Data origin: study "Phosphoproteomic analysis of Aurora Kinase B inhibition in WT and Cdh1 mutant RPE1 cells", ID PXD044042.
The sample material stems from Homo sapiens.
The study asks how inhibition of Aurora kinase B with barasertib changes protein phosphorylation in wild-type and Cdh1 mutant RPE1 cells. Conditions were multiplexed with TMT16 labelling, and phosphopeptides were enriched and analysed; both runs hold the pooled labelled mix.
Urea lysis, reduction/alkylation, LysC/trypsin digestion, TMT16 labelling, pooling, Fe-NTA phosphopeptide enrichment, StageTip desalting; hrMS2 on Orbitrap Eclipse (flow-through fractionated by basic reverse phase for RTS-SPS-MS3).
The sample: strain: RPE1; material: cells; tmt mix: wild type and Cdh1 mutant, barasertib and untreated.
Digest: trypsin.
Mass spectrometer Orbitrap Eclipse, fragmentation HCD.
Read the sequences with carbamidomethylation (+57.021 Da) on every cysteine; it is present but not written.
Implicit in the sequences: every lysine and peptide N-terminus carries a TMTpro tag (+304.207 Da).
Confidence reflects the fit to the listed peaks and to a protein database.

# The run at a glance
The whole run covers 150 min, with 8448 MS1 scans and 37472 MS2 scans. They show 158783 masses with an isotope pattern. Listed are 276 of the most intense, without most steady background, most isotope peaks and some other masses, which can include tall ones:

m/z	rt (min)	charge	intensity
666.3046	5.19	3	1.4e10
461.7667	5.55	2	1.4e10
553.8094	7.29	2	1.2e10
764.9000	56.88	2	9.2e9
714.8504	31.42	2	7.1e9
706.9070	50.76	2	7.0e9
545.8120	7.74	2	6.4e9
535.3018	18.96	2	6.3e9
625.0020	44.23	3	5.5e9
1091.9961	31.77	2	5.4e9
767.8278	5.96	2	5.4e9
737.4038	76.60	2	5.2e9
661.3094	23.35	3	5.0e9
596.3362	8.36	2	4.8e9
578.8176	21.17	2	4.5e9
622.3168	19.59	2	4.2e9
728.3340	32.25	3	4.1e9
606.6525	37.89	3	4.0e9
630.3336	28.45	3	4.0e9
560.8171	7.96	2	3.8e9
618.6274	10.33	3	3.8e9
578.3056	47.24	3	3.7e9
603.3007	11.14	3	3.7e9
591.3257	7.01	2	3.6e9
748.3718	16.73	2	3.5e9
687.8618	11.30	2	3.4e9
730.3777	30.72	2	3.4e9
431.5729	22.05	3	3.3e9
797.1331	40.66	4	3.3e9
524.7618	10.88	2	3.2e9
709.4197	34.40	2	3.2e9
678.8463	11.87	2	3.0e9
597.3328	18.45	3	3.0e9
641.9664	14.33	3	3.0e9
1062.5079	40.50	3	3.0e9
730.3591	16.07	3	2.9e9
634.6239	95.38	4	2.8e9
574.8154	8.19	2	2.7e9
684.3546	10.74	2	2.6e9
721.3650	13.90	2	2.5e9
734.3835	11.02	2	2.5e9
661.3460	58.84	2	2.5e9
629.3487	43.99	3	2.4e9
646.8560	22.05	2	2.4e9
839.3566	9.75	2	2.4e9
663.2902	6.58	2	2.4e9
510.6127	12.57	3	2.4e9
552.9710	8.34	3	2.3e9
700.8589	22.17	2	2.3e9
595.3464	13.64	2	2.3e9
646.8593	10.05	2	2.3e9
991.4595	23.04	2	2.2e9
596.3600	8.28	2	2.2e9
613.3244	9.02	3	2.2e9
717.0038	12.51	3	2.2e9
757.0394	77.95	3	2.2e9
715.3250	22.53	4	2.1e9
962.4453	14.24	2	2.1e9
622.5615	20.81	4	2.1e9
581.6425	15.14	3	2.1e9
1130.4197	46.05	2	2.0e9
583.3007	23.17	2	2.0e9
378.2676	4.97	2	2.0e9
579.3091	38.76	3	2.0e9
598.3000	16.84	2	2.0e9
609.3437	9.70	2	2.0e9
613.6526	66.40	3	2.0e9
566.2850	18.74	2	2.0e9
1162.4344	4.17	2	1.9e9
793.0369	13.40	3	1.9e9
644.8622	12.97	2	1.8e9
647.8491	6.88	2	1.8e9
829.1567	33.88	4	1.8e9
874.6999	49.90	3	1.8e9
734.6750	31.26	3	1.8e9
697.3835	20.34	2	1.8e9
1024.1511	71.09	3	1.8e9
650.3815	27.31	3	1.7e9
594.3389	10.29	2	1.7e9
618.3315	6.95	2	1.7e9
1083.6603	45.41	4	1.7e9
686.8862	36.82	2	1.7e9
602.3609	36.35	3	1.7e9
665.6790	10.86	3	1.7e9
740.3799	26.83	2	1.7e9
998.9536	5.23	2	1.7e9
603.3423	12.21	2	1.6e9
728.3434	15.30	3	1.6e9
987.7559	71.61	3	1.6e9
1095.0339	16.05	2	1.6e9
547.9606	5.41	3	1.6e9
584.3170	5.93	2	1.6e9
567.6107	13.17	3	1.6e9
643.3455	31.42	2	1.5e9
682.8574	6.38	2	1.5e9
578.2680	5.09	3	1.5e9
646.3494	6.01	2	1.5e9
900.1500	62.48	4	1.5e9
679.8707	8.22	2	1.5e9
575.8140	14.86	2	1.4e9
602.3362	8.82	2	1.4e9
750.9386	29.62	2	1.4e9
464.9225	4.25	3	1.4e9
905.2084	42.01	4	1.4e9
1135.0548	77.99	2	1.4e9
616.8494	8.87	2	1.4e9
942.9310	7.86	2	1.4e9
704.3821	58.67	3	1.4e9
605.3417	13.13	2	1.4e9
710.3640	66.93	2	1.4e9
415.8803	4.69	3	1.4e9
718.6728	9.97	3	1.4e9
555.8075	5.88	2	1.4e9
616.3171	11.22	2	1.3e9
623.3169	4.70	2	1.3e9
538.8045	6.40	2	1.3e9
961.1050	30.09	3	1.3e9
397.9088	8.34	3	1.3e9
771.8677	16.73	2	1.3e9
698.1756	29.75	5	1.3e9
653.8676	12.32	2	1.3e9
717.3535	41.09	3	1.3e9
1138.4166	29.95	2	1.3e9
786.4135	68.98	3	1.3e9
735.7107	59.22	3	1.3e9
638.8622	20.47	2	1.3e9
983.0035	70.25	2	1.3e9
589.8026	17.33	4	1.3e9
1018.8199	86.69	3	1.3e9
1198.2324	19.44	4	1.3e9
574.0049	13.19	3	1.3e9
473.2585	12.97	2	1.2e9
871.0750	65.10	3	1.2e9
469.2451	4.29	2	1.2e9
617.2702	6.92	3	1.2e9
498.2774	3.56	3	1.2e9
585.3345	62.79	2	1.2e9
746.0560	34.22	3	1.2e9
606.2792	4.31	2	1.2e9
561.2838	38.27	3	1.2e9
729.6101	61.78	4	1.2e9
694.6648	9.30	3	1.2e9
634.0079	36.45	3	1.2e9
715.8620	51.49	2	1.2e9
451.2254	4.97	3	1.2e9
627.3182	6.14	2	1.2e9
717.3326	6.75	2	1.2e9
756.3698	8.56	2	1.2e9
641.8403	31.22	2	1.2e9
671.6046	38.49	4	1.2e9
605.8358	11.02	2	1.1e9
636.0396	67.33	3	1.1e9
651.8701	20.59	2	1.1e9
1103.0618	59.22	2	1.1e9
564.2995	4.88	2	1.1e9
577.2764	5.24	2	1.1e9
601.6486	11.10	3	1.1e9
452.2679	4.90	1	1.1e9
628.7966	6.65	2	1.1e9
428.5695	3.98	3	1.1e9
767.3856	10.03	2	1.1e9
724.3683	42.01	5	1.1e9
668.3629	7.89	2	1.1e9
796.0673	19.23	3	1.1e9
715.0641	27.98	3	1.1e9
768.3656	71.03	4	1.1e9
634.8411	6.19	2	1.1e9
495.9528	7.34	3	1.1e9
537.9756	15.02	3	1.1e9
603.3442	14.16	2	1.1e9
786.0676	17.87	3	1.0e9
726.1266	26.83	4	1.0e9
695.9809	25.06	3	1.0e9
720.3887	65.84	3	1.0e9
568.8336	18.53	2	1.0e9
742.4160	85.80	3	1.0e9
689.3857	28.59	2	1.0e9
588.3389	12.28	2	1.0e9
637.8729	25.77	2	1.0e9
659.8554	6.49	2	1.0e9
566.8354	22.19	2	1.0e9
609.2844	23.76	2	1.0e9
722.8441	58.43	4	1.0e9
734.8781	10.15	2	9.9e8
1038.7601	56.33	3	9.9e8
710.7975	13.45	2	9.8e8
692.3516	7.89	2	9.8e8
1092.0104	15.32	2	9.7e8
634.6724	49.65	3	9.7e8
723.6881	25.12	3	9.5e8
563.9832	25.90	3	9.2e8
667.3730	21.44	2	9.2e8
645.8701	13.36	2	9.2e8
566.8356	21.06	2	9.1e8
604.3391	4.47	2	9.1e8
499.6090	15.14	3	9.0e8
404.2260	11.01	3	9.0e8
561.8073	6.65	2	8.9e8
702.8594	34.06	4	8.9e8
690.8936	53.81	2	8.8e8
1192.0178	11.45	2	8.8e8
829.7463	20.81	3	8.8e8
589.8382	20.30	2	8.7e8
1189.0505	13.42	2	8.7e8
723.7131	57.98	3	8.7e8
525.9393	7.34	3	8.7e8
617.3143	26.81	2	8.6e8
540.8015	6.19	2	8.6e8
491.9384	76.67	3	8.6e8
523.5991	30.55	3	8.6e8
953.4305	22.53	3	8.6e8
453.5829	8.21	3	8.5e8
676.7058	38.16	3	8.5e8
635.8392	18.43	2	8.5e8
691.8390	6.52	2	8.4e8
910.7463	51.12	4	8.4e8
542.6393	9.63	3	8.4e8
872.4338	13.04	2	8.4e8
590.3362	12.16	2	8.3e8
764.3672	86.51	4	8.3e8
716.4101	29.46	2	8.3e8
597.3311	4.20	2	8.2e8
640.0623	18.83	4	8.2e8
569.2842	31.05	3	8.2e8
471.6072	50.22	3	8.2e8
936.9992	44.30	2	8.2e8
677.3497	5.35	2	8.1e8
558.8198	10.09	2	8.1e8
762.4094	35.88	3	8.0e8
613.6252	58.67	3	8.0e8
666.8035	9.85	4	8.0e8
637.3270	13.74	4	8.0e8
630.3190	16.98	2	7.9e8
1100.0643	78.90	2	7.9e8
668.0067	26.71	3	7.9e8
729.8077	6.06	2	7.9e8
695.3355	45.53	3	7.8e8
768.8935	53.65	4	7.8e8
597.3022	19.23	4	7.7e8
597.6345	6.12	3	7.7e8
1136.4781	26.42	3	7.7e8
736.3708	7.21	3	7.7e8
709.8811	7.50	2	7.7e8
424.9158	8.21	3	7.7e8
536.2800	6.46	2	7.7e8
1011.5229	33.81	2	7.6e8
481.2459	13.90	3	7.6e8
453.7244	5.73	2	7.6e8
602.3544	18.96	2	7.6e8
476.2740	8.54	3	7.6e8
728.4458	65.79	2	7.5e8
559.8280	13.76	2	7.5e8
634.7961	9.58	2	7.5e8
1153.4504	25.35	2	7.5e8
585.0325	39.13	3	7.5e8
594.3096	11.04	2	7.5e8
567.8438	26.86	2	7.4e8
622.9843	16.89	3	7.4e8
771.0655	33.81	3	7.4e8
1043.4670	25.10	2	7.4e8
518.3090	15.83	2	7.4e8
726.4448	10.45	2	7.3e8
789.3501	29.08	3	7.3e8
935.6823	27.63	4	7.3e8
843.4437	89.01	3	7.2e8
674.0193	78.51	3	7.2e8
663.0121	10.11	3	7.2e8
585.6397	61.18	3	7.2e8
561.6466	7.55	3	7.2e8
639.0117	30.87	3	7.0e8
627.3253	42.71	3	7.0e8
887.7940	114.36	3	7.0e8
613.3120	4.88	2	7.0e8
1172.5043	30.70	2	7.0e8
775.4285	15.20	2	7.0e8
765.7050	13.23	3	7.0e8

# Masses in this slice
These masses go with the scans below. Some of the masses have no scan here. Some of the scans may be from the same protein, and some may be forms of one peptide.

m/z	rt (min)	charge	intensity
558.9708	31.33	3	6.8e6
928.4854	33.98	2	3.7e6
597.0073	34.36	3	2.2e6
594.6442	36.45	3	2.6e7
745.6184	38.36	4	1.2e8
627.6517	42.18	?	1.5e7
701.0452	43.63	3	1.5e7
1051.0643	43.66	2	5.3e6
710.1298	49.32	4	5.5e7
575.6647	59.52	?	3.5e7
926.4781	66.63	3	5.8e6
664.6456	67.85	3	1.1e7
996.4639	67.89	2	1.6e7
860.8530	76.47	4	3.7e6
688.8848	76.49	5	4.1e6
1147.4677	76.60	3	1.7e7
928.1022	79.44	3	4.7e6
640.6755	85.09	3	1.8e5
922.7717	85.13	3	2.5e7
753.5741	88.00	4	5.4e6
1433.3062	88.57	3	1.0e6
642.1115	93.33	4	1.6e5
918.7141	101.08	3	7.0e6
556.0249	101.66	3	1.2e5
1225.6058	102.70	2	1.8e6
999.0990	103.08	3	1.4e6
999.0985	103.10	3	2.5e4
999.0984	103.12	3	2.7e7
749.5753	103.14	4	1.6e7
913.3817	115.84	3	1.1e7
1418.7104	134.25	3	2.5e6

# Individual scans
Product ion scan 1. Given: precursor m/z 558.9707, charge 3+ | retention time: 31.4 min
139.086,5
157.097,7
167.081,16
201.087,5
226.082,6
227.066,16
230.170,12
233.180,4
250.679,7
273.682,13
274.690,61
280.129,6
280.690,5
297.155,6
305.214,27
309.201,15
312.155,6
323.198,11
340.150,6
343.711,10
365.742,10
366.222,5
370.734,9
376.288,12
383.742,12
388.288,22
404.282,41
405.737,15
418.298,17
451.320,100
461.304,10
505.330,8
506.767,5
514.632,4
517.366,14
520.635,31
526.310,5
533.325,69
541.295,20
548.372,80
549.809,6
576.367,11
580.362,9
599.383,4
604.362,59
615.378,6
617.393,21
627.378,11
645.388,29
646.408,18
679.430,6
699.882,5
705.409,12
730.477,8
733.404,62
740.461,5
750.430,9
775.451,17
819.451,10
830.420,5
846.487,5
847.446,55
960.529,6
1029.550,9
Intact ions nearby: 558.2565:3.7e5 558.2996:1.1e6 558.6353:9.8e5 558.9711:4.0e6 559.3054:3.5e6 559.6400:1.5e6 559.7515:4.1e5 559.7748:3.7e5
Proposed peptides:
1. VEAENIS[+79.9663]PK	0.99
From: Cordon-bleu protein-like 1 (COBLL1, Q53SF7)
Peak labels: 451.320 is y1, 548.372 is y2, 533.325 is b2, 733.404 is b4, 274.690 is y2++, 604.362 is b3, 847.446 is b5, 404.282 is b1, 305.214 is cleaved tag, 617.393 is y3-H3PO4, 309.201 is y3-H3PO4++, 376.288 is a1, 705.409 is a4, 576.367 is a3, 365.742 is y4-H3PO4++, 819.451 is a5, 1029.550 is b7-H3PO4, 505.330 is a2, 730.477 is y4-H3PO4, 960.529 is b6, 201.087 is int EA, 830.420 is b5-NH3, 526.310 is p-H3PO4+++

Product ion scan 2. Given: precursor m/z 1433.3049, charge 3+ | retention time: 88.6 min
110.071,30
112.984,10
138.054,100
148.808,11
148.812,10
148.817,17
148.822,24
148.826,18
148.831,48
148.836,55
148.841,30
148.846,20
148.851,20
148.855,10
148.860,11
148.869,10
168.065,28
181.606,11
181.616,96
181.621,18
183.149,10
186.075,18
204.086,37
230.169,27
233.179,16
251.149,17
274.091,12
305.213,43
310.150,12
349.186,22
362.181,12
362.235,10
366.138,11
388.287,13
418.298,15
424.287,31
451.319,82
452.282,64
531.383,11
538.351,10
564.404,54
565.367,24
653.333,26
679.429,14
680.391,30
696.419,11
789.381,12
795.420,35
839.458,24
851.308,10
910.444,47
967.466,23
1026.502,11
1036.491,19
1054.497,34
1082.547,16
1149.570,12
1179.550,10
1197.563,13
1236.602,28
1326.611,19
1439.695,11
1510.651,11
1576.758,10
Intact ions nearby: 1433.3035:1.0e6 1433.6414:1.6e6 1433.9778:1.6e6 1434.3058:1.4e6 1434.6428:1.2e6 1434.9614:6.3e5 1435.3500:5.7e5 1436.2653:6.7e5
Proposed peptides:
1. FLDDDGSIS[+79.9663]PIEESTAEDEDATHLEDNECDIK	0.85
2. FLDDDGSISPIEES[+79.9663]TAEDEDATHLEDNECDIK	0.05
Same sequence; the site is what is uncertain.
From: TATA box-binding protein-associated factor RNA polymerase I subunit D (TAF1D, Q9H5J8)
Peak labels, taking the likeliest candidate: 451.319 is y1, 452.282 is b1, 564.404 is y2, 910.444 is b5, 305.213 is cleaved tag, 795.420 is b4, 1054.497 is b7, 424.287 is a1, 110.071 is imm. H, 680.391 is b3, 1236.602 is b9-H3PO4, 565.367 is b2, 839.458 is y4, 967.466 is b6, 1326.611 is y8, 1036.491 is b7-H2O, 251.149 is int HL, 1082.547 is y6, 679.429 is y3, 1197.563 is y7, 1149.570 is b8-H2O, 310.150 is int ATH, 1026.502 is a7, 1439.695 is y9, 1179.550 is y7-H2O, 1576.758 is y10

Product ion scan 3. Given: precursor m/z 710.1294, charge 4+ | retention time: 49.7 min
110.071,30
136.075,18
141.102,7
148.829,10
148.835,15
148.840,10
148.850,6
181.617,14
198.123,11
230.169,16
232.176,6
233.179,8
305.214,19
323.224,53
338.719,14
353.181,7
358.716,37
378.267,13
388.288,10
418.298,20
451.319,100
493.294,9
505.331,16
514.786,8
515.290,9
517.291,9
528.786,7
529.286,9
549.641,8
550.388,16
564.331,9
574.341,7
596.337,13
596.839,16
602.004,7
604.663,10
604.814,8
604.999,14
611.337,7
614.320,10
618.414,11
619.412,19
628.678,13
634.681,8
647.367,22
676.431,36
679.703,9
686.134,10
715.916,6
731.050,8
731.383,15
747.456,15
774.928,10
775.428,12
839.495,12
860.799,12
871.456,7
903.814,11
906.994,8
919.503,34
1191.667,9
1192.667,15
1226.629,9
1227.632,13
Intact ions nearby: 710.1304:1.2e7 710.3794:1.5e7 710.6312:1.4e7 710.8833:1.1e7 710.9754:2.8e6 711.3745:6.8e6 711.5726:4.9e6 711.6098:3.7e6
Proposed peptides: none found

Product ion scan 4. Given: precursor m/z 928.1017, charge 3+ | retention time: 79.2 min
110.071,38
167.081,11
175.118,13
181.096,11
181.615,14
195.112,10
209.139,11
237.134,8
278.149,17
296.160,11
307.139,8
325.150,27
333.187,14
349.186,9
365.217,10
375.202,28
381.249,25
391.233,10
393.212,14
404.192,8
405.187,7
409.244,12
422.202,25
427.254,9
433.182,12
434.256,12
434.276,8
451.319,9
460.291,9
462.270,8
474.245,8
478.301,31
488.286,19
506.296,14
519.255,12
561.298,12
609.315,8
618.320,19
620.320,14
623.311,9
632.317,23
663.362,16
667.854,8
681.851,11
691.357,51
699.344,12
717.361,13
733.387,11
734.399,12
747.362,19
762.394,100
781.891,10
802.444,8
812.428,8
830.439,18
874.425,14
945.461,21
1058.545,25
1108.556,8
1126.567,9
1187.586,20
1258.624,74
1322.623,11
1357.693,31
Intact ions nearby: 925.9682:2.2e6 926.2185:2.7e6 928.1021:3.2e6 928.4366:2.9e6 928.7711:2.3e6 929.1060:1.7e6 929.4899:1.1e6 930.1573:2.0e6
Proposed peptides:
1. EEGAAPS[+79.9663]PTHVAELATM[+15.9949]EVESAR	0.80
2. EEGAAPSPT[+79.9663]HVAELATM[+15.9949]EVESAR	0.20
Same sequence; the site is what is uncertain.
From: Sorting nexin-15 (SNX15, Q9NRS6)
Peak labels, taking the likeliest candidate: 762.394 is b5, 1258.624 is y12-CH4SO, 691.357 is b4, 110.071 is imm. H, 1357.693 is y13-CH4SO, 1058.545 is y10-CH4SO, 632.317 is b10-H3PO4++, 945.461 is y9-CH4SO, 1187.586 is y11-CH4SO, 663.362 is a4, 620.320 is b3, 333.187 is y3, 874.425 is y8-CH4SO, 175.118 is y1, 561.298 is y5, 434.256 is b1, 734.399 is a5, 1322.623 is y12, 681.851 is b11-H3PO4++, 781.891 is b13-H3PO4++, 1126.567 is b9-H3PO4

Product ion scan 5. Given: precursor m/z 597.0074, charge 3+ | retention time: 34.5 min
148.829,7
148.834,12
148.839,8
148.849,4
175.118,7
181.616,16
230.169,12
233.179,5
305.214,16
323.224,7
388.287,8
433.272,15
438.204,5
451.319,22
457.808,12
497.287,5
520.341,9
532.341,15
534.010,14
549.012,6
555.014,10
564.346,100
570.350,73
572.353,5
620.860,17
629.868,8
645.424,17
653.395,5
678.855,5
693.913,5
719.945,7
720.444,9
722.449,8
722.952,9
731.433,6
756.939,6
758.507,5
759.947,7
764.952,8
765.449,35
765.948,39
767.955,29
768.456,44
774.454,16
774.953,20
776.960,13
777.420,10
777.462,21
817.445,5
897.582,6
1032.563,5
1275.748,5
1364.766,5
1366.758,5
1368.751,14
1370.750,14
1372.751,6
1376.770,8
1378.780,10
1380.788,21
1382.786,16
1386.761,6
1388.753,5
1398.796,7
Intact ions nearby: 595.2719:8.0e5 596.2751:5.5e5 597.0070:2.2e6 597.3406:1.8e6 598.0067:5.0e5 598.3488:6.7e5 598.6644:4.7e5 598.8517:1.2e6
Proposed peptides:
1. QVLIRPCS[+79.9663]K	0.99
From: Small ribosomal subunit protein uS8 (RPS15A, P62244)
Peak labels: 564.346 is p-H3PO4+++, 451.319 is y1, 645.424 is b3, 620.860 is b8-H3PO4++, 305.214 is cleaved tag, 532.341 is b2, 433.272 is b1, 457.808 is b5++, 777.420 is y4-H3PO4, 520.341 is y2-H3PO4, 897.582 is b5-NH3, 758.507 is b4, 438.204 is y4++

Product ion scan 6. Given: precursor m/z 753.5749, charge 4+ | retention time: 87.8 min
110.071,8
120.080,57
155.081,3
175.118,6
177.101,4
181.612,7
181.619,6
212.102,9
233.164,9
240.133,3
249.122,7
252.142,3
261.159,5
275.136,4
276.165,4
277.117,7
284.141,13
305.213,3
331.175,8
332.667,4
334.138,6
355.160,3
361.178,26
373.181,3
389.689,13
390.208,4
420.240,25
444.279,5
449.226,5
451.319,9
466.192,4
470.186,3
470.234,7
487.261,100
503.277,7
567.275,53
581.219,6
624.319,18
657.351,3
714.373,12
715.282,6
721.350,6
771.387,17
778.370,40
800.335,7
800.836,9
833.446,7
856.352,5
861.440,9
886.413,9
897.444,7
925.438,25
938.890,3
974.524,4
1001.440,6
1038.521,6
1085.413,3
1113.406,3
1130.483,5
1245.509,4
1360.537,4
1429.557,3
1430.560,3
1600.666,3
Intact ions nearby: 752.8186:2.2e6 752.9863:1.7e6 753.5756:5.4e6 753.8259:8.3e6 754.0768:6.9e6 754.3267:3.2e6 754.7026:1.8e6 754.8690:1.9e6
Proposed peptides:
1. DM[+15.9949]PGGFLFEGLS[+79.9663]DDEDDFHPNTR	0.99
From: Ubiquitin-like protein 7 (UBL7, Q96S82)
Peak labels: 487.261 is y4, 120.080 is imm. F, 567.275 is b2, 778.370 is b5, 420.240 is b1, 925.438 is b6, 624.319 is y5, 771.387 is y6, 714.373 is b5-CH4SO, 886.413 is y7, 233.164 is int FL-CO, 212.102 is int PN, 861.440 is b6-CH4SO, 800.836 is y14-H3PO4++ isotope, 110.071 is imm. H, 249.122 is int FE-CO, 897.444 is a6, 277.117 is int FE, 503.277 is b2-CH4SO, 470.234 is y4-NH3, 800.335 is y14-H3PO4++, 715.282 is y12-H3PO4++, 721.350 is b4, 1001.440 is y8, 1038.521 is b7, 334.138 is int FEG, 175.118 is y1, 1130.483 is y9, 261.159 is int FL, 390.208 is y3, 1245.509 is y10, 974.524 is b7-CH4SO, 276.165 is y2, 1360.537 is y11, 373.181 is y3-NH3, 155.081 is int PG, 1430.560 is y12-H3PO4 isotope, 657.351 is b4-CH4SO, 305.213 is cleaved tag, 1429.557 is y12-H3PO4

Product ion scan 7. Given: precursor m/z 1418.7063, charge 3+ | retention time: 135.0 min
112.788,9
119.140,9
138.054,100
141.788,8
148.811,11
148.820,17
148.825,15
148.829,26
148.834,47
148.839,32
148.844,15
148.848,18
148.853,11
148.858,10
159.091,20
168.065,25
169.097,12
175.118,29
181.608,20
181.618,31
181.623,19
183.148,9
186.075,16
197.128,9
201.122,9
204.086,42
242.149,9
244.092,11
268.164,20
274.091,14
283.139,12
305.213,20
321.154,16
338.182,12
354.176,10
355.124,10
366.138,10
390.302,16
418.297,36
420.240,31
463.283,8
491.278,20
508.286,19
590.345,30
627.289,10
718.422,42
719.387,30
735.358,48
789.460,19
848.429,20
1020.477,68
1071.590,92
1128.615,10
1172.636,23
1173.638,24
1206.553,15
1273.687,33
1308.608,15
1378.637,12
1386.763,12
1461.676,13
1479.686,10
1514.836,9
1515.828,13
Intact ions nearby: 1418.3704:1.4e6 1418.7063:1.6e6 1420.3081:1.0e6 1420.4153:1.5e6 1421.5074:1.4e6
Proposed peptides: no peptide assigned

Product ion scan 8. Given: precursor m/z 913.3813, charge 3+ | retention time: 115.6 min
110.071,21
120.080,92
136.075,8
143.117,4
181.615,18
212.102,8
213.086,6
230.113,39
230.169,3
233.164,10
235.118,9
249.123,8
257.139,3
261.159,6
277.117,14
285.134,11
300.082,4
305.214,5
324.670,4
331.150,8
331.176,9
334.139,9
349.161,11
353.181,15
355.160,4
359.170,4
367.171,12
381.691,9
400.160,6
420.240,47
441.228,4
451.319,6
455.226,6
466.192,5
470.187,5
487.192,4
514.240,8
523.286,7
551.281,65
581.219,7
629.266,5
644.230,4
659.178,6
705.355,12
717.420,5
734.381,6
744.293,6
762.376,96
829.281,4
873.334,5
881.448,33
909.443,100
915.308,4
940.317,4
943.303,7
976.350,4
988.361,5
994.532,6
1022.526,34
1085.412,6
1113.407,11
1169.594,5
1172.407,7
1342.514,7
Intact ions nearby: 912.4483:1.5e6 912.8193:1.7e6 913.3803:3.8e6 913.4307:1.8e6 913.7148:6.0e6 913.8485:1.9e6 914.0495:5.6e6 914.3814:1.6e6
Proposed peptides:
1. DMPGGFLFEGLS[+79.9663]DDEDDFHPN	0.99
From: Ubiquitin-like protein 7 (UBL7, Q96S82)
Peak labels: 909.443 is b6, 762.376 is b5, 120.080 is imm. F, 551.281 is b2, 420.240 is b1, 230.113 is y2, 1022.526 is b7, 881.448 is a6, 110.071 is imm. H, 277.117 is int FE, 705.355 is b4, 367.171 is y3, 349.161 is y3-H2O, 285.134 is int FH, 233.164 is int FL-CO, 235.118 is int HP, 334.139 is int FEG, 212.102 is y2-H2O, 249.123 is int FE-CO, 514.240 is y4, 523.286 is a2, 1342.514 is y12-H3PO4, 1172.407 is y10-H3PO4, 994.532 is a7, 744.293 is y6, 261.159 is int FL, 734.381 is a5, 400.160 is int DFH, 213.086 is y2-NH3, 305.214 is cleaved tag, 873.334 is y7, 629.266 is y5, 988.361 is y8, 1169.594 is b8, 359.170 is int PGGF, 257.139 is int FH-CO

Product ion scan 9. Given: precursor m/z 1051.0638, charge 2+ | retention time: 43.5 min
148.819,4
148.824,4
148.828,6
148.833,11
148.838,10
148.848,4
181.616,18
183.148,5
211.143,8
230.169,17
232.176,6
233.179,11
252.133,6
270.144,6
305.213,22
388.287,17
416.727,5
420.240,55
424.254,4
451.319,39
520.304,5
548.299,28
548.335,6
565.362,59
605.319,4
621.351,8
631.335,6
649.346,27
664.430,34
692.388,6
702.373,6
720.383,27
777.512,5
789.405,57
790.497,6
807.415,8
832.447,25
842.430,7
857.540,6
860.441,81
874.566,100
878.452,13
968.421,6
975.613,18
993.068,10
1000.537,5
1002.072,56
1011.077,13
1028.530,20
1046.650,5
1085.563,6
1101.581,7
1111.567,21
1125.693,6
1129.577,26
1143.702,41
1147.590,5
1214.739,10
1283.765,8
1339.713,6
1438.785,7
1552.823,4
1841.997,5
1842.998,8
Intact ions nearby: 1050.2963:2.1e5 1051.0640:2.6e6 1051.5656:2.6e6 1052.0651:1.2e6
Proposed peptides:
1. DQTAS[+79.9663]APATPLVNK	0.99
From: Cordon-bleu protein-like 1 (COBLL1, Q53SF7)
Peak labels: 874.566 is y5, 860.441 is b6-H3PO4, 565.362 is y2, 789.405 is b5-H3PO4, 1002.072 is p-H3PO4++, 420.240 is b1, 1143.702 is y8, 451.319 is y1, 664.430 is y3, 548.299 is b2, 720.383 is b4, 649.346 is b3, 1129.577 is b9-H3PO4, 305.213 is cleaved tag, 1028.530 is b8-H3PO4, 975.613 is y6, 1214.739 is y9, 211.143 is int PL, 621.351 is a3, 1283.765 is y10-H3PO4, 1438.785 is b12-H3PO4, 702.373 is b4-H2O, 548.335 is y2-NH3, 1339.713 is b11-H3PO4, 692.388 is a4, 631.335 is b3-H2O, 270.144 is int PAT, 252.133 is int PAT-H2O, 857.540 is y5-NH3, 1125.693 is y8-H2O, 183.148 is int PL-CO, 1046.650 is y7, 520.304 is a2, 777.512 is y4, 1552.823 is b13-H3PO4, 424.254 is int PLVN

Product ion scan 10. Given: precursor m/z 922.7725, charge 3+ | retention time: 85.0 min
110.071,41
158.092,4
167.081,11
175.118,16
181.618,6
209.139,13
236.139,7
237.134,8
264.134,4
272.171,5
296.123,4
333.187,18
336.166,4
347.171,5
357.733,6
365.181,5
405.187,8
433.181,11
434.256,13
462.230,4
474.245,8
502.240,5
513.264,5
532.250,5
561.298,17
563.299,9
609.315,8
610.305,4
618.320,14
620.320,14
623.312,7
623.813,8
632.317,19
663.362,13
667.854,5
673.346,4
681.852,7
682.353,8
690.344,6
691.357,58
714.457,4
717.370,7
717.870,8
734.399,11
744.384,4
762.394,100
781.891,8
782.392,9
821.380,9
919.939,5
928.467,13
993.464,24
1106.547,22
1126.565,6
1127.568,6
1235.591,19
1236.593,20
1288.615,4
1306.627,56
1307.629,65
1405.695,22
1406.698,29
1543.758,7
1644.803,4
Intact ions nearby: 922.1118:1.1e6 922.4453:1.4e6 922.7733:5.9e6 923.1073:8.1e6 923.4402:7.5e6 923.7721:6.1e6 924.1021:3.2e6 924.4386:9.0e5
Proposed peptides:
1. EEGAAPS[+79.9663]PTHVAELATMEVESAR	0.95
From: Sorting nexin-15 (SNX15, Q9NRS6)
Peak labels: 762.394 is b5, 1307.629 is y12 isotope, 691.357 is b4, 1306.627 is y12, 110.071 is imm. H, 1406.698 is y13 isotope, 993.464 is y9, 1405.695 is y13, 1106.547 is y10, 1236.593 is y11 isotope, 1235.591 is y11, 632.317 is b10-H3PO4++, 333.187 is y3, 561.298 is y5, 175.118 is y1, 620.320 is b3, 209.139 is int HV-CO, 928.467 is b7-H3PO4, 663.362 is a4, 434.256 is b1, 734.399 is a5, 563.299 is b2, 821.380 is y7, 782.392 is b13-H3PO4++ isotope, 717.870 is b12-H3PO4++ isotope, 781.891 is b13-H3PO4++, 237.134 is int HV, 682.353 is b11-H3PO4++ isotope, 681.852 is b11-H3PO4++, 717.370 is b12-H3PO4++, 1127.568 is b9-H3PO4 isotope, 1126.565 is b9-H3PO4, 690.344 is y6, 336.166 is int PTH, 1288.615 is y12-H2O, 744.384 is b5-H2O, 673.346 is b4-H2O, 462.230 is y4, 158.092 is y1-NH3

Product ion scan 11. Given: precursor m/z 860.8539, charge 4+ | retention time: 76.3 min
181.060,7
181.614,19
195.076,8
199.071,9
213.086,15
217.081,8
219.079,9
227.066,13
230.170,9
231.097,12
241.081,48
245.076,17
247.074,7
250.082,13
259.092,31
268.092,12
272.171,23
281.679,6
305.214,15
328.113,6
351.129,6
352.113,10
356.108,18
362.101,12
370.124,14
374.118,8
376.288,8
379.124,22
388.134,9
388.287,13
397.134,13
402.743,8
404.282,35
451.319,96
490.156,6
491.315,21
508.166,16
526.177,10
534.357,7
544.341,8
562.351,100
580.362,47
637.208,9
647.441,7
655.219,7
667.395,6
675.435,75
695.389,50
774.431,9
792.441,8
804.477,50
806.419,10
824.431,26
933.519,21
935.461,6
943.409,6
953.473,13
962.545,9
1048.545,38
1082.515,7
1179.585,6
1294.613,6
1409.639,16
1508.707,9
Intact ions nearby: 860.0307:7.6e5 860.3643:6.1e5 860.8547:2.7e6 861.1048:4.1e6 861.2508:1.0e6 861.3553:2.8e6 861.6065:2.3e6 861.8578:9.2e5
Proposed peptides:
1. VSALEEDMDDVES[+79.9663]S[+79.9663]EEEEEEDEK	0.99
From: Pre-mRNA-splicing factor 38A (PRPF38A, Q8NAV1)
Peak labels: 562.351 is b3, 451.319 is y1, 675.435 is b4, 695.389 is y3, 804.477 is b5, 241.081 is int EE-H2O, 580.362 is y2, 1048.545 is b7, 404.282 is b1, 259.092 is int EE, 824.431 is y4, 491.315 is b2, 933.519 is b6, 356.108 is int EED-H2O, 245.076 is int ED, 1409.639 is b10, 305.214 is cleaved tag, 370.124 is int EEE-H2O, 953.473 is y5, 227.066 is int ED-H2O, 231.097 is int EE-CO, 362.101 is int DMD, 806.419 is y4-H2O, 219.079 is int DM-CO, 388.134 is int EEE, 1508.707 is b11, 374.118 is int EED, 217.081 is int ED-CO, 376.288 is a1, 544.341 is b3-H2O, 247.074 is int DM, 647.441 is a4, 534.357 is a3, 1082.515 is y6, 281.679 is y2-H2O++, 935.461 is y5-H2O, 1294.613 is b9, 1179.585 is b8

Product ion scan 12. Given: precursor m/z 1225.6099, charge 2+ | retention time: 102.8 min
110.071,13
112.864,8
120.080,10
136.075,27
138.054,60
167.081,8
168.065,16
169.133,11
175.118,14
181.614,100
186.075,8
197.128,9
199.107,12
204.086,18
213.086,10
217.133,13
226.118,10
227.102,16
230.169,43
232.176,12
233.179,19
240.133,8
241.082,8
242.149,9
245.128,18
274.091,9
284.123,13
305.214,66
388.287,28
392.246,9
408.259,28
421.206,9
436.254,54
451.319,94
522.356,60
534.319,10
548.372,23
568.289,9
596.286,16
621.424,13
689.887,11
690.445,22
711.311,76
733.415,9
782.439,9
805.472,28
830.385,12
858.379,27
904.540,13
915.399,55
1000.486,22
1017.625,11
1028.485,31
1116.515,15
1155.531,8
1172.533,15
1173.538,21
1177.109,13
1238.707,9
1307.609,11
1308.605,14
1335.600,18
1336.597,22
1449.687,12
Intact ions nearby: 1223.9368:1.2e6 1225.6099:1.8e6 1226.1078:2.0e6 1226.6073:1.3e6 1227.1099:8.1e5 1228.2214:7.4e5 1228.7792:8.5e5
Proposed peptides:
1. MCDFGISGYLVDS[+79.9663]VAK	0.99
From: Dual specificity mitogen-activated protein kinase kinase 6 (MAP2K6, P52564) (or a close relative)
Peak labels: 451.319 is y1, 711.311 is b3, 305.214 is cleaved tag, 522.356 is y2, 915.399 is b5, 436.254 is b1, 1028.485 is b6, 805.472 is y5-H3PO4, 408.259 is a1, 858.379 is b4, 136.075 is imm. Y, 1336.597 is b9 isotope, 1000.486 is a6, 690.445 is y4-H3PO4, 1173.538 is b8 isotope, 1335.600 is b9, 596.286 is b2, 1172.533 is b8, 1308.605 is a9 isotope, 904.540 is y6-H3PO4, 621.424 is y3, 830.385 is a4, 1307.609 is a9, 1017.625 is y7-H3PO4, 120.080 is imm. F, 568.289 is a2, 421.206 is int ISGY

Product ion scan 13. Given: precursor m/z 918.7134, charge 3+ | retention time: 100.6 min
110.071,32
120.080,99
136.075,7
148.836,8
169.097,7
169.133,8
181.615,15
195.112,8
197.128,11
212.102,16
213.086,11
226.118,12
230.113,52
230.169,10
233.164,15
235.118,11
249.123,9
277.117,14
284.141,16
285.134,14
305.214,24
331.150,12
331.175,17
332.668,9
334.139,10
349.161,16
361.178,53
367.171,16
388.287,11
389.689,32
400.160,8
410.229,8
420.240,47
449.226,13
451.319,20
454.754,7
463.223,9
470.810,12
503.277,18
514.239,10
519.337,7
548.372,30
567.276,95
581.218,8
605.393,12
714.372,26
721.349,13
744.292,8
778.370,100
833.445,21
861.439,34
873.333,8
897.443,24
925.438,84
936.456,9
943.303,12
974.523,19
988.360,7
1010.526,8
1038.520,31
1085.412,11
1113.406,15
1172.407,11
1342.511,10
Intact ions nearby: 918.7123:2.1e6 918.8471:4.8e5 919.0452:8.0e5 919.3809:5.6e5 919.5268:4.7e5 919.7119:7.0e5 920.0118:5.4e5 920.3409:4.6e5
Compared with scan 8, this peptide measures about 16.00 Da heavier. The peaks in common include that scan's b1, y2, y3, y4, y6, y7 and y8. Moved by the same mass: that scan's b2 to 567.276, b4 to 721.349, b5 to 778.370, b6 to 925.438, b7 to 1038.520.
Proposed peptides:
1. DM[+15.9949]PGGFLFEGLS[+79.9663]DDEDDFHPN	0.99
From: Ubiquitin-like protein 7 (UBL7, Q96S82)
Peak labels: 778.370 is b5, 120.080 is imm. F, 567.276 is b2, 925.438 is b6, 230.113 is y2, 420.240 is b1, 861.439 is b6-CH4SO, 110.071 is imm. H, 1038.520 is b7, 714.372 is b5-CH4SO, 897.443 is a6, 305.214 is cleaved tag, 974.523 is b7-CH4SO, 503.277 is b2-CH4SO, 367.171 is y3, 212.102 is y2-H2O, 349.161 is y3-H2O, 277.117 is int FE, 285.134 is int FH, 721.349 is b4, 235.118 is int HP, 1085.412 is y19-H2O++, 1172.407 is y10-H3PO4, 213.086 is y2-NH3, 514.239 is y4, 1342.511 is y12-H3PO4, 334.139 is int FEG, 249.123 is int FE-CO, 400.160 is int DFH, 1010.526 is a7, 744.292 is y6, 873.333 is y7, 988.360 is y8

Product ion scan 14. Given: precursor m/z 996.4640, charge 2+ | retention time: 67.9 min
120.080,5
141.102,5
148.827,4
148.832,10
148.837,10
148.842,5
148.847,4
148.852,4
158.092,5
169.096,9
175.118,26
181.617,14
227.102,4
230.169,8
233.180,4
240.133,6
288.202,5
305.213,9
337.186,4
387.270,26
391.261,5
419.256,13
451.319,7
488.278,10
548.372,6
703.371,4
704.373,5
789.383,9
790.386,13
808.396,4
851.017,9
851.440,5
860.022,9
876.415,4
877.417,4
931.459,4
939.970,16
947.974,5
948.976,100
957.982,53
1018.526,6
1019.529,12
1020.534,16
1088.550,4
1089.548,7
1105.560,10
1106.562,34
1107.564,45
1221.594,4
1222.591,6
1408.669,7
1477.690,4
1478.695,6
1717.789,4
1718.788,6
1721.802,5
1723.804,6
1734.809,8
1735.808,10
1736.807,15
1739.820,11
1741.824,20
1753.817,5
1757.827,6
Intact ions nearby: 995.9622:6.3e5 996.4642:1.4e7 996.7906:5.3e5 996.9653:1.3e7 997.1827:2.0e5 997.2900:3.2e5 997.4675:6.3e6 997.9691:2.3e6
Proposed peptides:
1. NS[+79.9663]WDSPAFSNDVIR	0.99
From: IQ motif and SEC7 domain-containing protein 1 (IQSEC1, Q6DN90)
Peak labels: 387.270 is y3, 175.118 is y1, 419.256 is b1, 488.278 is b2-H3PO4, 1105.560 is y10, 305.213 is cleaved tag, 789.383 is b4-H3PO4, 1018.526 is y9, 120.080 is imm. F, 288.202 is y2, 158.092 is y1-NH3, 391.261 is a1, 703.371 is y6, 877.417 is b5-H3PO4 isotope, 876.415 is b5-H3PO4

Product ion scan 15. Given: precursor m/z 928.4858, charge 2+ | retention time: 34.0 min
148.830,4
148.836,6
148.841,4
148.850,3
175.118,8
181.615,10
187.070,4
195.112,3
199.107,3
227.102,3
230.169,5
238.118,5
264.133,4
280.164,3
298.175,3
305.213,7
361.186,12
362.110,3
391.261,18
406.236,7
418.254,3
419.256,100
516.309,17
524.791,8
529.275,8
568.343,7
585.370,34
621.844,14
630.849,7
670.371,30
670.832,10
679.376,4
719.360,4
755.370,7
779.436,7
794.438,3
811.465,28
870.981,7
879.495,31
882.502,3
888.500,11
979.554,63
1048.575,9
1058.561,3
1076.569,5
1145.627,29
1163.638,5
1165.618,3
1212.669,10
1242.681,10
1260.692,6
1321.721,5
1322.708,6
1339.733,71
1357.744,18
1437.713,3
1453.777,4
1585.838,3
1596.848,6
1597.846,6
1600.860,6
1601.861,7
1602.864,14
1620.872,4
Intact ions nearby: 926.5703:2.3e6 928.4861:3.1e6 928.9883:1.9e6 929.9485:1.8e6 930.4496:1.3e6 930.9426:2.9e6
Proposed peptides:
1. NPPPS[+79.9663]PAPEPTVIR	0.99
From: Magnesium transporter NIPA4 (NIPAL4, Q0D2K0)
Peak labels: 419.256 is b1, 1339.733 is y13-H3PO4, 979.554 is y9, 585.370 is y5, 879.495 is p-H3PO4++, 670.371 is y13-H3PO4++, 1145.627 is y11-H3PO4, 811.465 is y7, 391.261 is a1, 516.309 is b2, 621.844 is y12-H3PO4++, 1242.681 is y12-H3PO4, 670.832 is y12++, 1048.575 is y10-H3PO4, 524.791 is y10-H3PO4++, 175.118 is y1, 406.236 is y7++, 305.213 is cleaved tag, 568.343 is y5-NH3, 779.436 is b5-H3PO4, 719.360 is y13++, 1437.713 is y13, 195.112 is int PP, 882.502 is y8, 280.164 is int PTV-H2O, 199.107 is int PT, 794.438 is y7-NH3, 298.175 is int PTV, 362.110 is int PPS[+79.9663], 227.102 is int PE

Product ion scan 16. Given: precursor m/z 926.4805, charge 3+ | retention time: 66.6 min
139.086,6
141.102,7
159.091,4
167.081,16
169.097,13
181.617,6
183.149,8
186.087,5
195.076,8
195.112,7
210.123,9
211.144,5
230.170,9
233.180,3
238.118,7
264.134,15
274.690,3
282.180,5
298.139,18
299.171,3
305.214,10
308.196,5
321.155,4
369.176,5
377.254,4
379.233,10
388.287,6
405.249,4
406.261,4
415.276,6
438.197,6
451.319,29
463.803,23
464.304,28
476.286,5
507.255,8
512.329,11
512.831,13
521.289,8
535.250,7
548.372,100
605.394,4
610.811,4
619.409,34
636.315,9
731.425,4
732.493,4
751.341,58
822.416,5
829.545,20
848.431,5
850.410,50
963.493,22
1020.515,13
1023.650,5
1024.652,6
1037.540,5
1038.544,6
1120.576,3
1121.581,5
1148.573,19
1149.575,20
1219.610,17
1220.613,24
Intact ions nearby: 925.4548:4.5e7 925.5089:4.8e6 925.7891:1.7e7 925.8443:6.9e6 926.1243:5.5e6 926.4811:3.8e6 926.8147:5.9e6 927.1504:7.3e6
Proposed peptides:
1. TDDDVIGQAPAEAS[+79.9663]PPPIAPK	0.99
From: Cordon-bleu protein-like 1 (COBLL1, Q53SF7)
Peak labels: 548.372 is y2, 751.341 is b4, 850.410 is b5, 619.409 is y3, 451.319 is y1, 1220.613 is b9 isotope, 463.803 is y6++, 963.493 is b6, 829.545 is y5, 1149.575 is b8 isotope, 1148.573 is b8, 298.139 is int PAE, 1219.610 is b9, 1020.515 is b7, 512.831 is y7++ isotope, 169.097 is int AP, 512.329 is y7++, 305.214 is cleaved tag, 379.233 is int PPIA, 636.315 is b3, 183.149 is int PI-CO, 521.289 is b2, 141.102 is int AP-CO, 195.112 is int PP, 415.276 is y5++, 1024.652 is y7 isotope, 1023.650 is y7, 211.144 is int PI, 369.176 is int APAE, 186.087 is int GQ, 822.416 is a5, 282.180 is int PIA, 476.286 is int PPPIA, 308.196 is int PPI, 406.261 is b1, 732.493 is y4, 405.249 is int PPPI, 274.690 is y2++, 1120.576 is a8, 299.171 is int IGQ

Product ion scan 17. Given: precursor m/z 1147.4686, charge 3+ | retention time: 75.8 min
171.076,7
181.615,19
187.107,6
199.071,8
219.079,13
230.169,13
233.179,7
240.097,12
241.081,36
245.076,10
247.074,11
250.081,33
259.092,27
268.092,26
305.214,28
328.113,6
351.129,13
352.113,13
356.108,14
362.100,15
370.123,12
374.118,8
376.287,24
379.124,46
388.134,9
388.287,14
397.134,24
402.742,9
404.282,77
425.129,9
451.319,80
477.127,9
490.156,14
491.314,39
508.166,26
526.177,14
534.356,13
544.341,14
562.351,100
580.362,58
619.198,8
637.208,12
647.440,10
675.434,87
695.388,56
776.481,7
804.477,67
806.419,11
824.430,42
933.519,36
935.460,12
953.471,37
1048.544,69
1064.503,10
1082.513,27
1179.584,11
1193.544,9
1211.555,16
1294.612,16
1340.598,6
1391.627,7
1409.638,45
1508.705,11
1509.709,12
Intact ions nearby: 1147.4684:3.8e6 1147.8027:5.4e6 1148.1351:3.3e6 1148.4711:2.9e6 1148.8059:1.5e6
The same neutral mass as scan 11, in a different charge state and at about the same time. Shared peaks include scan 11's b10, b11, y1, y2, y3, y4, y5 and y6.
Proposed peptides:
1. VSALEEDMDDVES[+79.9663]S[+79.9663]EEEEEEDEK	0.99
From: Pre-mRNA-splicing factor 38A (PRPF38A, Q8NAV1)
Peak labels: 562.351 is b3, 675.434 is b4, 451.319 is y1, 404.282 is b1, 1048.544 is b7, 804.477 is b5, 580.362 is y2, 695.388 is y3, 1409.638 is b10, 824.430 is y4, 491.314 is b2, 953.471 is y5, 241.081 is int EE-H2O, 933.519 is b6, 305.214 is cleaved tag, 259.092 is int EE, 1082.513 is y6, 376.287 is a1, 1211.555 is y7, 1294.612 is b9, 362.100 is int DMD, 356.108 is int EED-H2O, 544.341 is b3-H2O, 219.079 is int DM-CO, 534.356 is a3, 935.460 is y5-H2O, 1509.709 is b11 isotope, 370.123 is int EEE-H2O, 1179.584 is b8, 1508.705 is b11, 806.419 is y4-H2O, 247.074 is int DM, 1064.503 is y6-H2O, 647.440 is a4, 245.076 is int ED, 388.134 is int EEE, 477.127 is int DMDD, 1193.544 is y7-H2O, 374.118 is int EED, 776.481 is a5, 1391.627 is b10-H2O, 1340.598 is y8

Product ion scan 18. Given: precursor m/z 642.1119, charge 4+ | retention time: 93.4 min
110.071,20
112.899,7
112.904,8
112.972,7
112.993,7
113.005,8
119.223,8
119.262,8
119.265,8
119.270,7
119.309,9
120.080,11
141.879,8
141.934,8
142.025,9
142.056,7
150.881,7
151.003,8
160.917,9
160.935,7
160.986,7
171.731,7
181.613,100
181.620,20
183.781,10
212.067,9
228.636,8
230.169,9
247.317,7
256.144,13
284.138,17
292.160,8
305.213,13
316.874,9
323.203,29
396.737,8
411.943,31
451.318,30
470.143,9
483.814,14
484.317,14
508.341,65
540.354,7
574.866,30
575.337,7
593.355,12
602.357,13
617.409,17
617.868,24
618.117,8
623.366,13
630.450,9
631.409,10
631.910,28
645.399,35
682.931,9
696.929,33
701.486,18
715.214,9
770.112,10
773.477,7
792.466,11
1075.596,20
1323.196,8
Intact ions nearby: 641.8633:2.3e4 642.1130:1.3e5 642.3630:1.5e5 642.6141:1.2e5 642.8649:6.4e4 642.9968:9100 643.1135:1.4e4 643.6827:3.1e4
Proposed peptides:
1. AGTKLS[+79.9663]LMPWFHGK	0.99
From: Tyrosine-protein kinase CSK (CSK, P41240)
Peak labels: 508.341 is y2, 645.399 is y3, 696.929 is b8-H3PO4++, 451.318 is y1, 574.866 is b6-H3PO4++, 323.203 is y3++, 110.071 is imm. H, 1075.596 is y6, 484.317 is b4++ isotope, 483.814 is b4++, 305.213 is cleaved tag, 120.080 is imm. F, 792.466 is y4, 631.409 is b7-H3PO4++, 396.737 is y4++, 540.354 is b5++

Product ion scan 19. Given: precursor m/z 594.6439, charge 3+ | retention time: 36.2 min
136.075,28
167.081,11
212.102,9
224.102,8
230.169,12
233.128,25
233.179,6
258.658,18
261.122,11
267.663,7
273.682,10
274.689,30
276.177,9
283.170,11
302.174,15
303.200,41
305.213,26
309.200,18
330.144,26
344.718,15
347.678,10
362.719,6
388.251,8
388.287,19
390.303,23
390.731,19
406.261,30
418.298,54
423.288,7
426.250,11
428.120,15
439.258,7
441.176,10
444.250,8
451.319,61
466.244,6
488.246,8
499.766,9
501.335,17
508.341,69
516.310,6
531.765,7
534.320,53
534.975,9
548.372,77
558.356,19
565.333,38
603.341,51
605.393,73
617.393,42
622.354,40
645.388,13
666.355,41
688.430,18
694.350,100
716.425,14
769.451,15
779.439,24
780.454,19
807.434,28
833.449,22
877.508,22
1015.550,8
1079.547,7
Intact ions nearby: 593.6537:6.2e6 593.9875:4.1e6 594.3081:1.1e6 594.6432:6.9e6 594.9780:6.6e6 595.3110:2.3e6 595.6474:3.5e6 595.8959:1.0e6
Proposed peptides:
1. TQCIPYS[+79.9663]PK	0.99
From: TATA box-binding protein-associated factor RNA polymerase I subunit D (TAF1D, Q9H5J8)
Peak labels: 694.350 is b3, 548.372 is y2, 451.319 is y1, 534.320 is b2, 617.393 is y3-H3PO4, 666.355 is a3, 406.261 is b1, 274.689 is y2++, 807.434 is b4, 136.075 is imm. Y, 305.213 is cleaved tag, 779.439 is a4, 877.508 is y5-H3PO4, 780.454 is y4-H3PO4, 390.731 is y4-H3PO4++, 309.200 is y3-H3PO4++, 428.120 is int PYS[+79.9663], 488.246 is y5++, 439.258 is y5-H3PO4++, 516.310 is b2-H2O

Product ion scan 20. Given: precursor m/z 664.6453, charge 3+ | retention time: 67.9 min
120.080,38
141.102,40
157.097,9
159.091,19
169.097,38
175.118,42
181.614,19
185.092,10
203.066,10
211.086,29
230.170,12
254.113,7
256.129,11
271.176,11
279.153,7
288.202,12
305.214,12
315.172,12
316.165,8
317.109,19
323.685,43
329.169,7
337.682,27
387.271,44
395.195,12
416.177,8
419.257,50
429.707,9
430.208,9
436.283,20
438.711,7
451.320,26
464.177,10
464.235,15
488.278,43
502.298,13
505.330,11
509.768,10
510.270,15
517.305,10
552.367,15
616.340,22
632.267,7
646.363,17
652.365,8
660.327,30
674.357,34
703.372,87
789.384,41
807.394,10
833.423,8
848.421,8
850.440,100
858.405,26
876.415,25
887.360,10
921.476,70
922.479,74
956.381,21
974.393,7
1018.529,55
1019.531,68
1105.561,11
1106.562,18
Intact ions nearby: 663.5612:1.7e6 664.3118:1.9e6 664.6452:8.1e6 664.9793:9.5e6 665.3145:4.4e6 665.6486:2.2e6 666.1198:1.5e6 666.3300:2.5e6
Same neutral mass as scan 14, in a different charge state and at about the same time. Shared peaks include scan 14's b1, y1, y2, y3, y6, y9 and y10.
Proposed peptides:
1. NS[+79.9663]WDSPAFSNDVIR	0.99
From: IQ motif and SEC7 domain-containing protein 1 (IQSEC1, Q6DN90)
Peak labels: 850.440 is y7, 703.372 is y6, 922.479 is y8 isotope, 921.476 is y8, 1019.531 is y9 isotope, 1018.529 is y9, 419.257 is b1, 387.271 is y3, 488.278 is b2-H3PO4, 175.118 is y1, 789.384 is b4-H3PO4, 141.102 is int PA-CO, 169.097 is int PA, 120.080 is imm. F, 674.357 is b3-H3PO4, 876.415 is b5-H3PO4, 616.340 is y5, 956.381 is b5-H2O, 317.109 is int SND, 159.091 is imm. W, 502.298 is y4, 305.214 is cleaved tag, 288.202 is y2, 256.129 is int SPA, 271.176 is y2-NH3, 1105.561 is y10, 185.092 is int SP, 887.360 is b4, 509.768 is y9++, 203.066 is int DS, 464.177 is int FSND, 157.097 is int SP-CO, 416.177 is int SNDV, 316.165 is int PAF, 974.393 is b5, 632.267 is int PAFSND

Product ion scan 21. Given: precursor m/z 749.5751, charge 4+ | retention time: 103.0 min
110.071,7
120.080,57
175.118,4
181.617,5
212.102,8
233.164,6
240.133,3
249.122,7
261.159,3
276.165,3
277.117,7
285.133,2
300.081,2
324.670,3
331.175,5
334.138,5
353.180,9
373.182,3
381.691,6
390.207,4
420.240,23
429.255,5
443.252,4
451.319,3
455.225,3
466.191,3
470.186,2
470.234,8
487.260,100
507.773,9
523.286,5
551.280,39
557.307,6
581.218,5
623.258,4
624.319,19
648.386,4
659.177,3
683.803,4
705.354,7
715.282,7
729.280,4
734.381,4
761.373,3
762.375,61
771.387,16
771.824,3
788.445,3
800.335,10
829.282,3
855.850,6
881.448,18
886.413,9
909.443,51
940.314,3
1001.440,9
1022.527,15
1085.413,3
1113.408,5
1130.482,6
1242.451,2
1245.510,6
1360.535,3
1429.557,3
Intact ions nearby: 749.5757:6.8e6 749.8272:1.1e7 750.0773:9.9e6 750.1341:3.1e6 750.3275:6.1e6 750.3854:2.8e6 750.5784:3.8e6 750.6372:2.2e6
Against scan 6, the neutral mass is about 16.00 Da lighter. Shared peaks include that scan's y4, y5, y6, y7, y8, y9, y10 and y11. Moved by the same mass: scan 6's b2 to 551.280, b4 to 705.354, b5 to 762.375, b6 to 909.443, b7 to 1022.527.
Proposed peptides:
1. DMPGGFLFEGLS[+79.9663]DDEDDFHPNTR	0.99
From: Ubiquitin-like protein 7 (UBL7, Q96S82)
Peak labels: 487.260 is y4, 762.375 is b5, 120.080 is imm. F, 909.443 is b6, 551.280 is b2, 420.240 is b1, 624.319 is y5, 881.448 is a6, 771.387 is y6, 1022.527 is b7, 800.335 is y14-H3PO4++, 886.413 is y7, 1001.440 is y8, 212.102 is int PN, 470.234 is y4-NH3, 249.122 is int FE-CO, 715.282 is y12-H3PO4++, 705.354 is b4, 277.117 is int FE, 110.071 is imm. H, 1130.482 is y9, 1245.510 is y10, 233.164 is int FL-CO, 334.138 is int FEG, 523.286 is a2, 175.118 is y1, 390.207 is y3, 623.258 is y10++, 734.381 is a5, 276.165 is y2, 1429.557 is y12-H3PO4, 261.159 is int FL, 771.824 is y13-H3PO4++, 1360.535 is y11, 373.182 is y3-NH3, 285.133 is int FH

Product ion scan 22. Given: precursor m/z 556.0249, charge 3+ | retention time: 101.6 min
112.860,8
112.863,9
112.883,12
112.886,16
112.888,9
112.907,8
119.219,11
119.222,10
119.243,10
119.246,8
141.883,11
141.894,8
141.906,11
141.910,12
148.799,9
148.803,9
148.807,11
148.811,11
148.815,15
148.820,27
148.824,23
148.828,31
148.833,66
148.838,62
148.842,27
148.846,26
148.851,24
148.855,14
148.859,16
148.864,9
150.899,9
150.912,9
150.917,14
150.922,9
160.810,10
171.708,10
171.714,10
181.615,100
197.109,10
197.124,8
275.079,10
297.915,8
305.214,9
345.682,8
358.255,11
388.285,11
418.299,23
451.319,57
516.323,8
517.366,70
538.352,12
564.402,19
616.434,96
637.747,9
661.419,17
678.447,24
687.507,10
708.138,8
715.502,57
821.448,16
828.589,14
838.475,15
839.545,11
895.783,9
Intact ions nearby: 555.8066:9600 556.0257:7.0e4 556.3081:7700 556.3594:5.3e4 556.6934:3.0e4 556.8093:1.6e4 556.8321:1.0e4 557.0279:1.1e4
Proposed peptides: unknown

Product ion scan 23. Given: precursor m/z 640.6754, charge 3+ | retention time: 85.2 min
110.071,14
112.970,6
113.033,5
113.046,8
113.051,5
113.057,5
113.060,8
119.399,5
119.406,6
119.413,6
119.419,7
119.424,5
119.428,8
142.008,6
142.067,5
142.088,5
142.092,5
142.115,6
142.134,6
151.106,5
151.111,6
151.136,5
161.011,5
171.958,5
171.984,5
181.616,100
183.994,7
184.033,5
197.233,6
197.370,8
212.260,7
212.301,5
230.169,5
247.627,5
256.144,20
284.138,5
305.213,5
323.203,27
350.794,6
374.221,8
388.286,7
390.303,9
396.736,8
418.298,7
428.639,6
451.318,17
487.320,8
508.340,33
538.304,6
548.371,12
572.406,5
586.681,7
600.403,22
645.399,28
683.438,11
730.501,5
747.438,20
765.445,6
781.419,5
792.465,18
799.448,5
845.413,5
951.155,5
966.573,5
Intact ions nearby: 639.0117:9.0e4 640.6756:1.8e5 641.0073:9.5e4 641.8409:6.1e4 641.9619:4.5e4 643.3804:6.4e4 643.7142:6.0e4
Against scan 18, the neutral mass is about 645.41 Da lighter. The peaks in common include that scan's y1, y2, y3, y3++, y4 and y4++.
Proposed peptides:
1. LS[+79.9663]LM[+15.9949]PWFHGK	0.99
From: Tyrosine-protein kinase CSK (CSK, P41240) (or a close relative)
Peak labels: 508.340 is y2, 645.399 is y3, 323.203 is y3++, 600.403 is b3-H3PO4, 747.438 is b4-H3PO4, 792.465 is y4, 451.318 is y1, 110.071 is imm. H, 390.303 is a1, 396.736 is y4++, 487.320 is b2-H3PO4, 418.298 is b1, 538.304 is y6++, 781.419 is b4-CH4SO, 305.213 is cleaved tag, 845.413 is b4

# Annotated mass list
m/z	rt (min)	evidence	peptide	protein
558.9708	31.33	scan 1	VEAENIS[+79.9663]PK	COBLL1
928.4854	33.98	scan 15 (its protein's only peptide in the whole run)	NPPPS[+79.9663]PAPEPTVIR	NIPAL4 (rests on one peptide)
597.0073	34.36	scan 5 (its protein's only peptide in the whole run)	QVLIRPCS[+79.9663]K	RPS15A (rests on one peptide)
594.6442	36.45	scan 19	TQCIPYS[+79.9663]PK	TAF1D
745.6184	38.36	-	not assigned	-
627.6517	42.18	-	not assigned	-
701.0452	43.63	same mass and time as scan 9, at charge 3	DQTAS[+79.9663]APATPLVNK	COBLL1
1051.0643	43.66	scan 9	DQTAS[+79.9663]APATPLVNK	COBLL1
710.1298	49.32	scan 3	not assigned	-
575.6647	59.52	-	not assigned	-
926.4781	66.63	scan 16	TDDDVIGQAPAEAS[+79.9663]PPPIAPK	COBLL1
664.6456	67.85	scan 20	NS[+79.9663]WDSPAFSNDVIR	IQSEC1
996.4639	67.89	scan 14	NS[+79.9663]WDSPAFSNDVIR	IQSEC1
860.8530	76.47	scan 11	VSALEEDMDDVES[+79.9663]S[+79.9663]EEEEEEDEK	PRPF38A
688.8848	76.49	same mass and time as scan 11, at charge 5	VSALEEDMDDVES[+79.9663]S[+79.9663]EEEEEEDEK	PRPF38A
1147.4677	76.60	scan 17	VSALEEDMDDVES[+79.9663]S[+79.9663]EEEEEEDEK	PRPF38A
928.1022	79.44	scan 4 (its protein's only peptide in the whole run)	EEGAAPS[+79.9663]PTHVAELATM[+15.9949]EVESAR (site uncertain)	SNX15 (rests on one peptide)
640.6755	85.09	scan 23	LS[+79.9663]LM[+15.9949]PWFHGK	CSK (or a close relative)
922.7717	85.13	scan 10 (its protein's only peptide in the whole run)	EEGAAPS[+79.9663]PTHVAELATMEVESAR	SNX15 (rests on one peptide)
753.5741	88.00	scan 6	DM[+15.9949]PGGFLFEGLS[+79.9663]DDEDDFHPNTR	UBL7
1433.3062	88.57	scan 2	FLDDDGSIS[+79.9663]PIEESTAEDEDATHLEDNECDIK (site uncertain)	TAF1D
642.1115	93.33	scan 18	AGTKLS[+79.9663]LMPWFHGK	CSK
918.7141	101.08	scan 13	DM[+15.9949]PGGFLFEGLS[+79.9663]DDEDDFHPN	UBL7
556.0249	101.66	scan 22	not assigned	-
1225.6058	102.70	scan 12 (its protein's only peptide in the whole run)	MCDFGISGYLVDS[+79.9663]VAK	MAP2K6 (or a close relative) (rests on one peptide)
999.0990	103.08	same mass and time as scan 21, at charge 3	DMPGGFLFEGLS[+79.9663]DDEDDFHPNTR	UBL7
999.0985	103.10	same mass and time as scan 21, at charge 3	DMPGGFLFEGLS[+79.9663]DDEDDFHPNTR	UBL7
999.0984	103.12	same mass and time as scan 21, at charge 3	DMPGGFLFEGLS[+79.9663]DDEDDFHPNTR	UBL7
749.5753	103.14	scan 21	DMPGGFLFEGLS[+79.9663]DDEDDFHPNTR	UBL7
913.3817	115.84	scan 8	DMPGGFLFEGLS[+79.9663]DDEDDFHPN	UBL7
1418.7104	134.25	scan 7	not assigned	-

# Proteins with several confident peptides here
- Scans 1, 9 and 16: 3 peptides of Cordon-bleu protein-like 1 (COBLL1, Q53SF7). These scans cover residues 252-265, 432-440 and 934-954 of its 1128 residues.
- Scans 2 and 19: 2 peptides of TATA box-binding protein-associated factor RNA polymerase I subunit D (TAF1D, Q9H5J8). These scans cover residues 34-42 and 198-229 of its 278 residues.
- Scans 6, 8, 13 and 21: 2 peptides of Ubiquitin-like protein 7 (UBL7, Q96S82). These scans cover residues 219-241 of its 380 residues.
- Scans 18 and 23: 2 peptides of Tyrosine-protein kinase CSK (CSK, P41240). These scans cover residues 73-86 of its 450 residues. 1 of the peptides could also come from a close relative.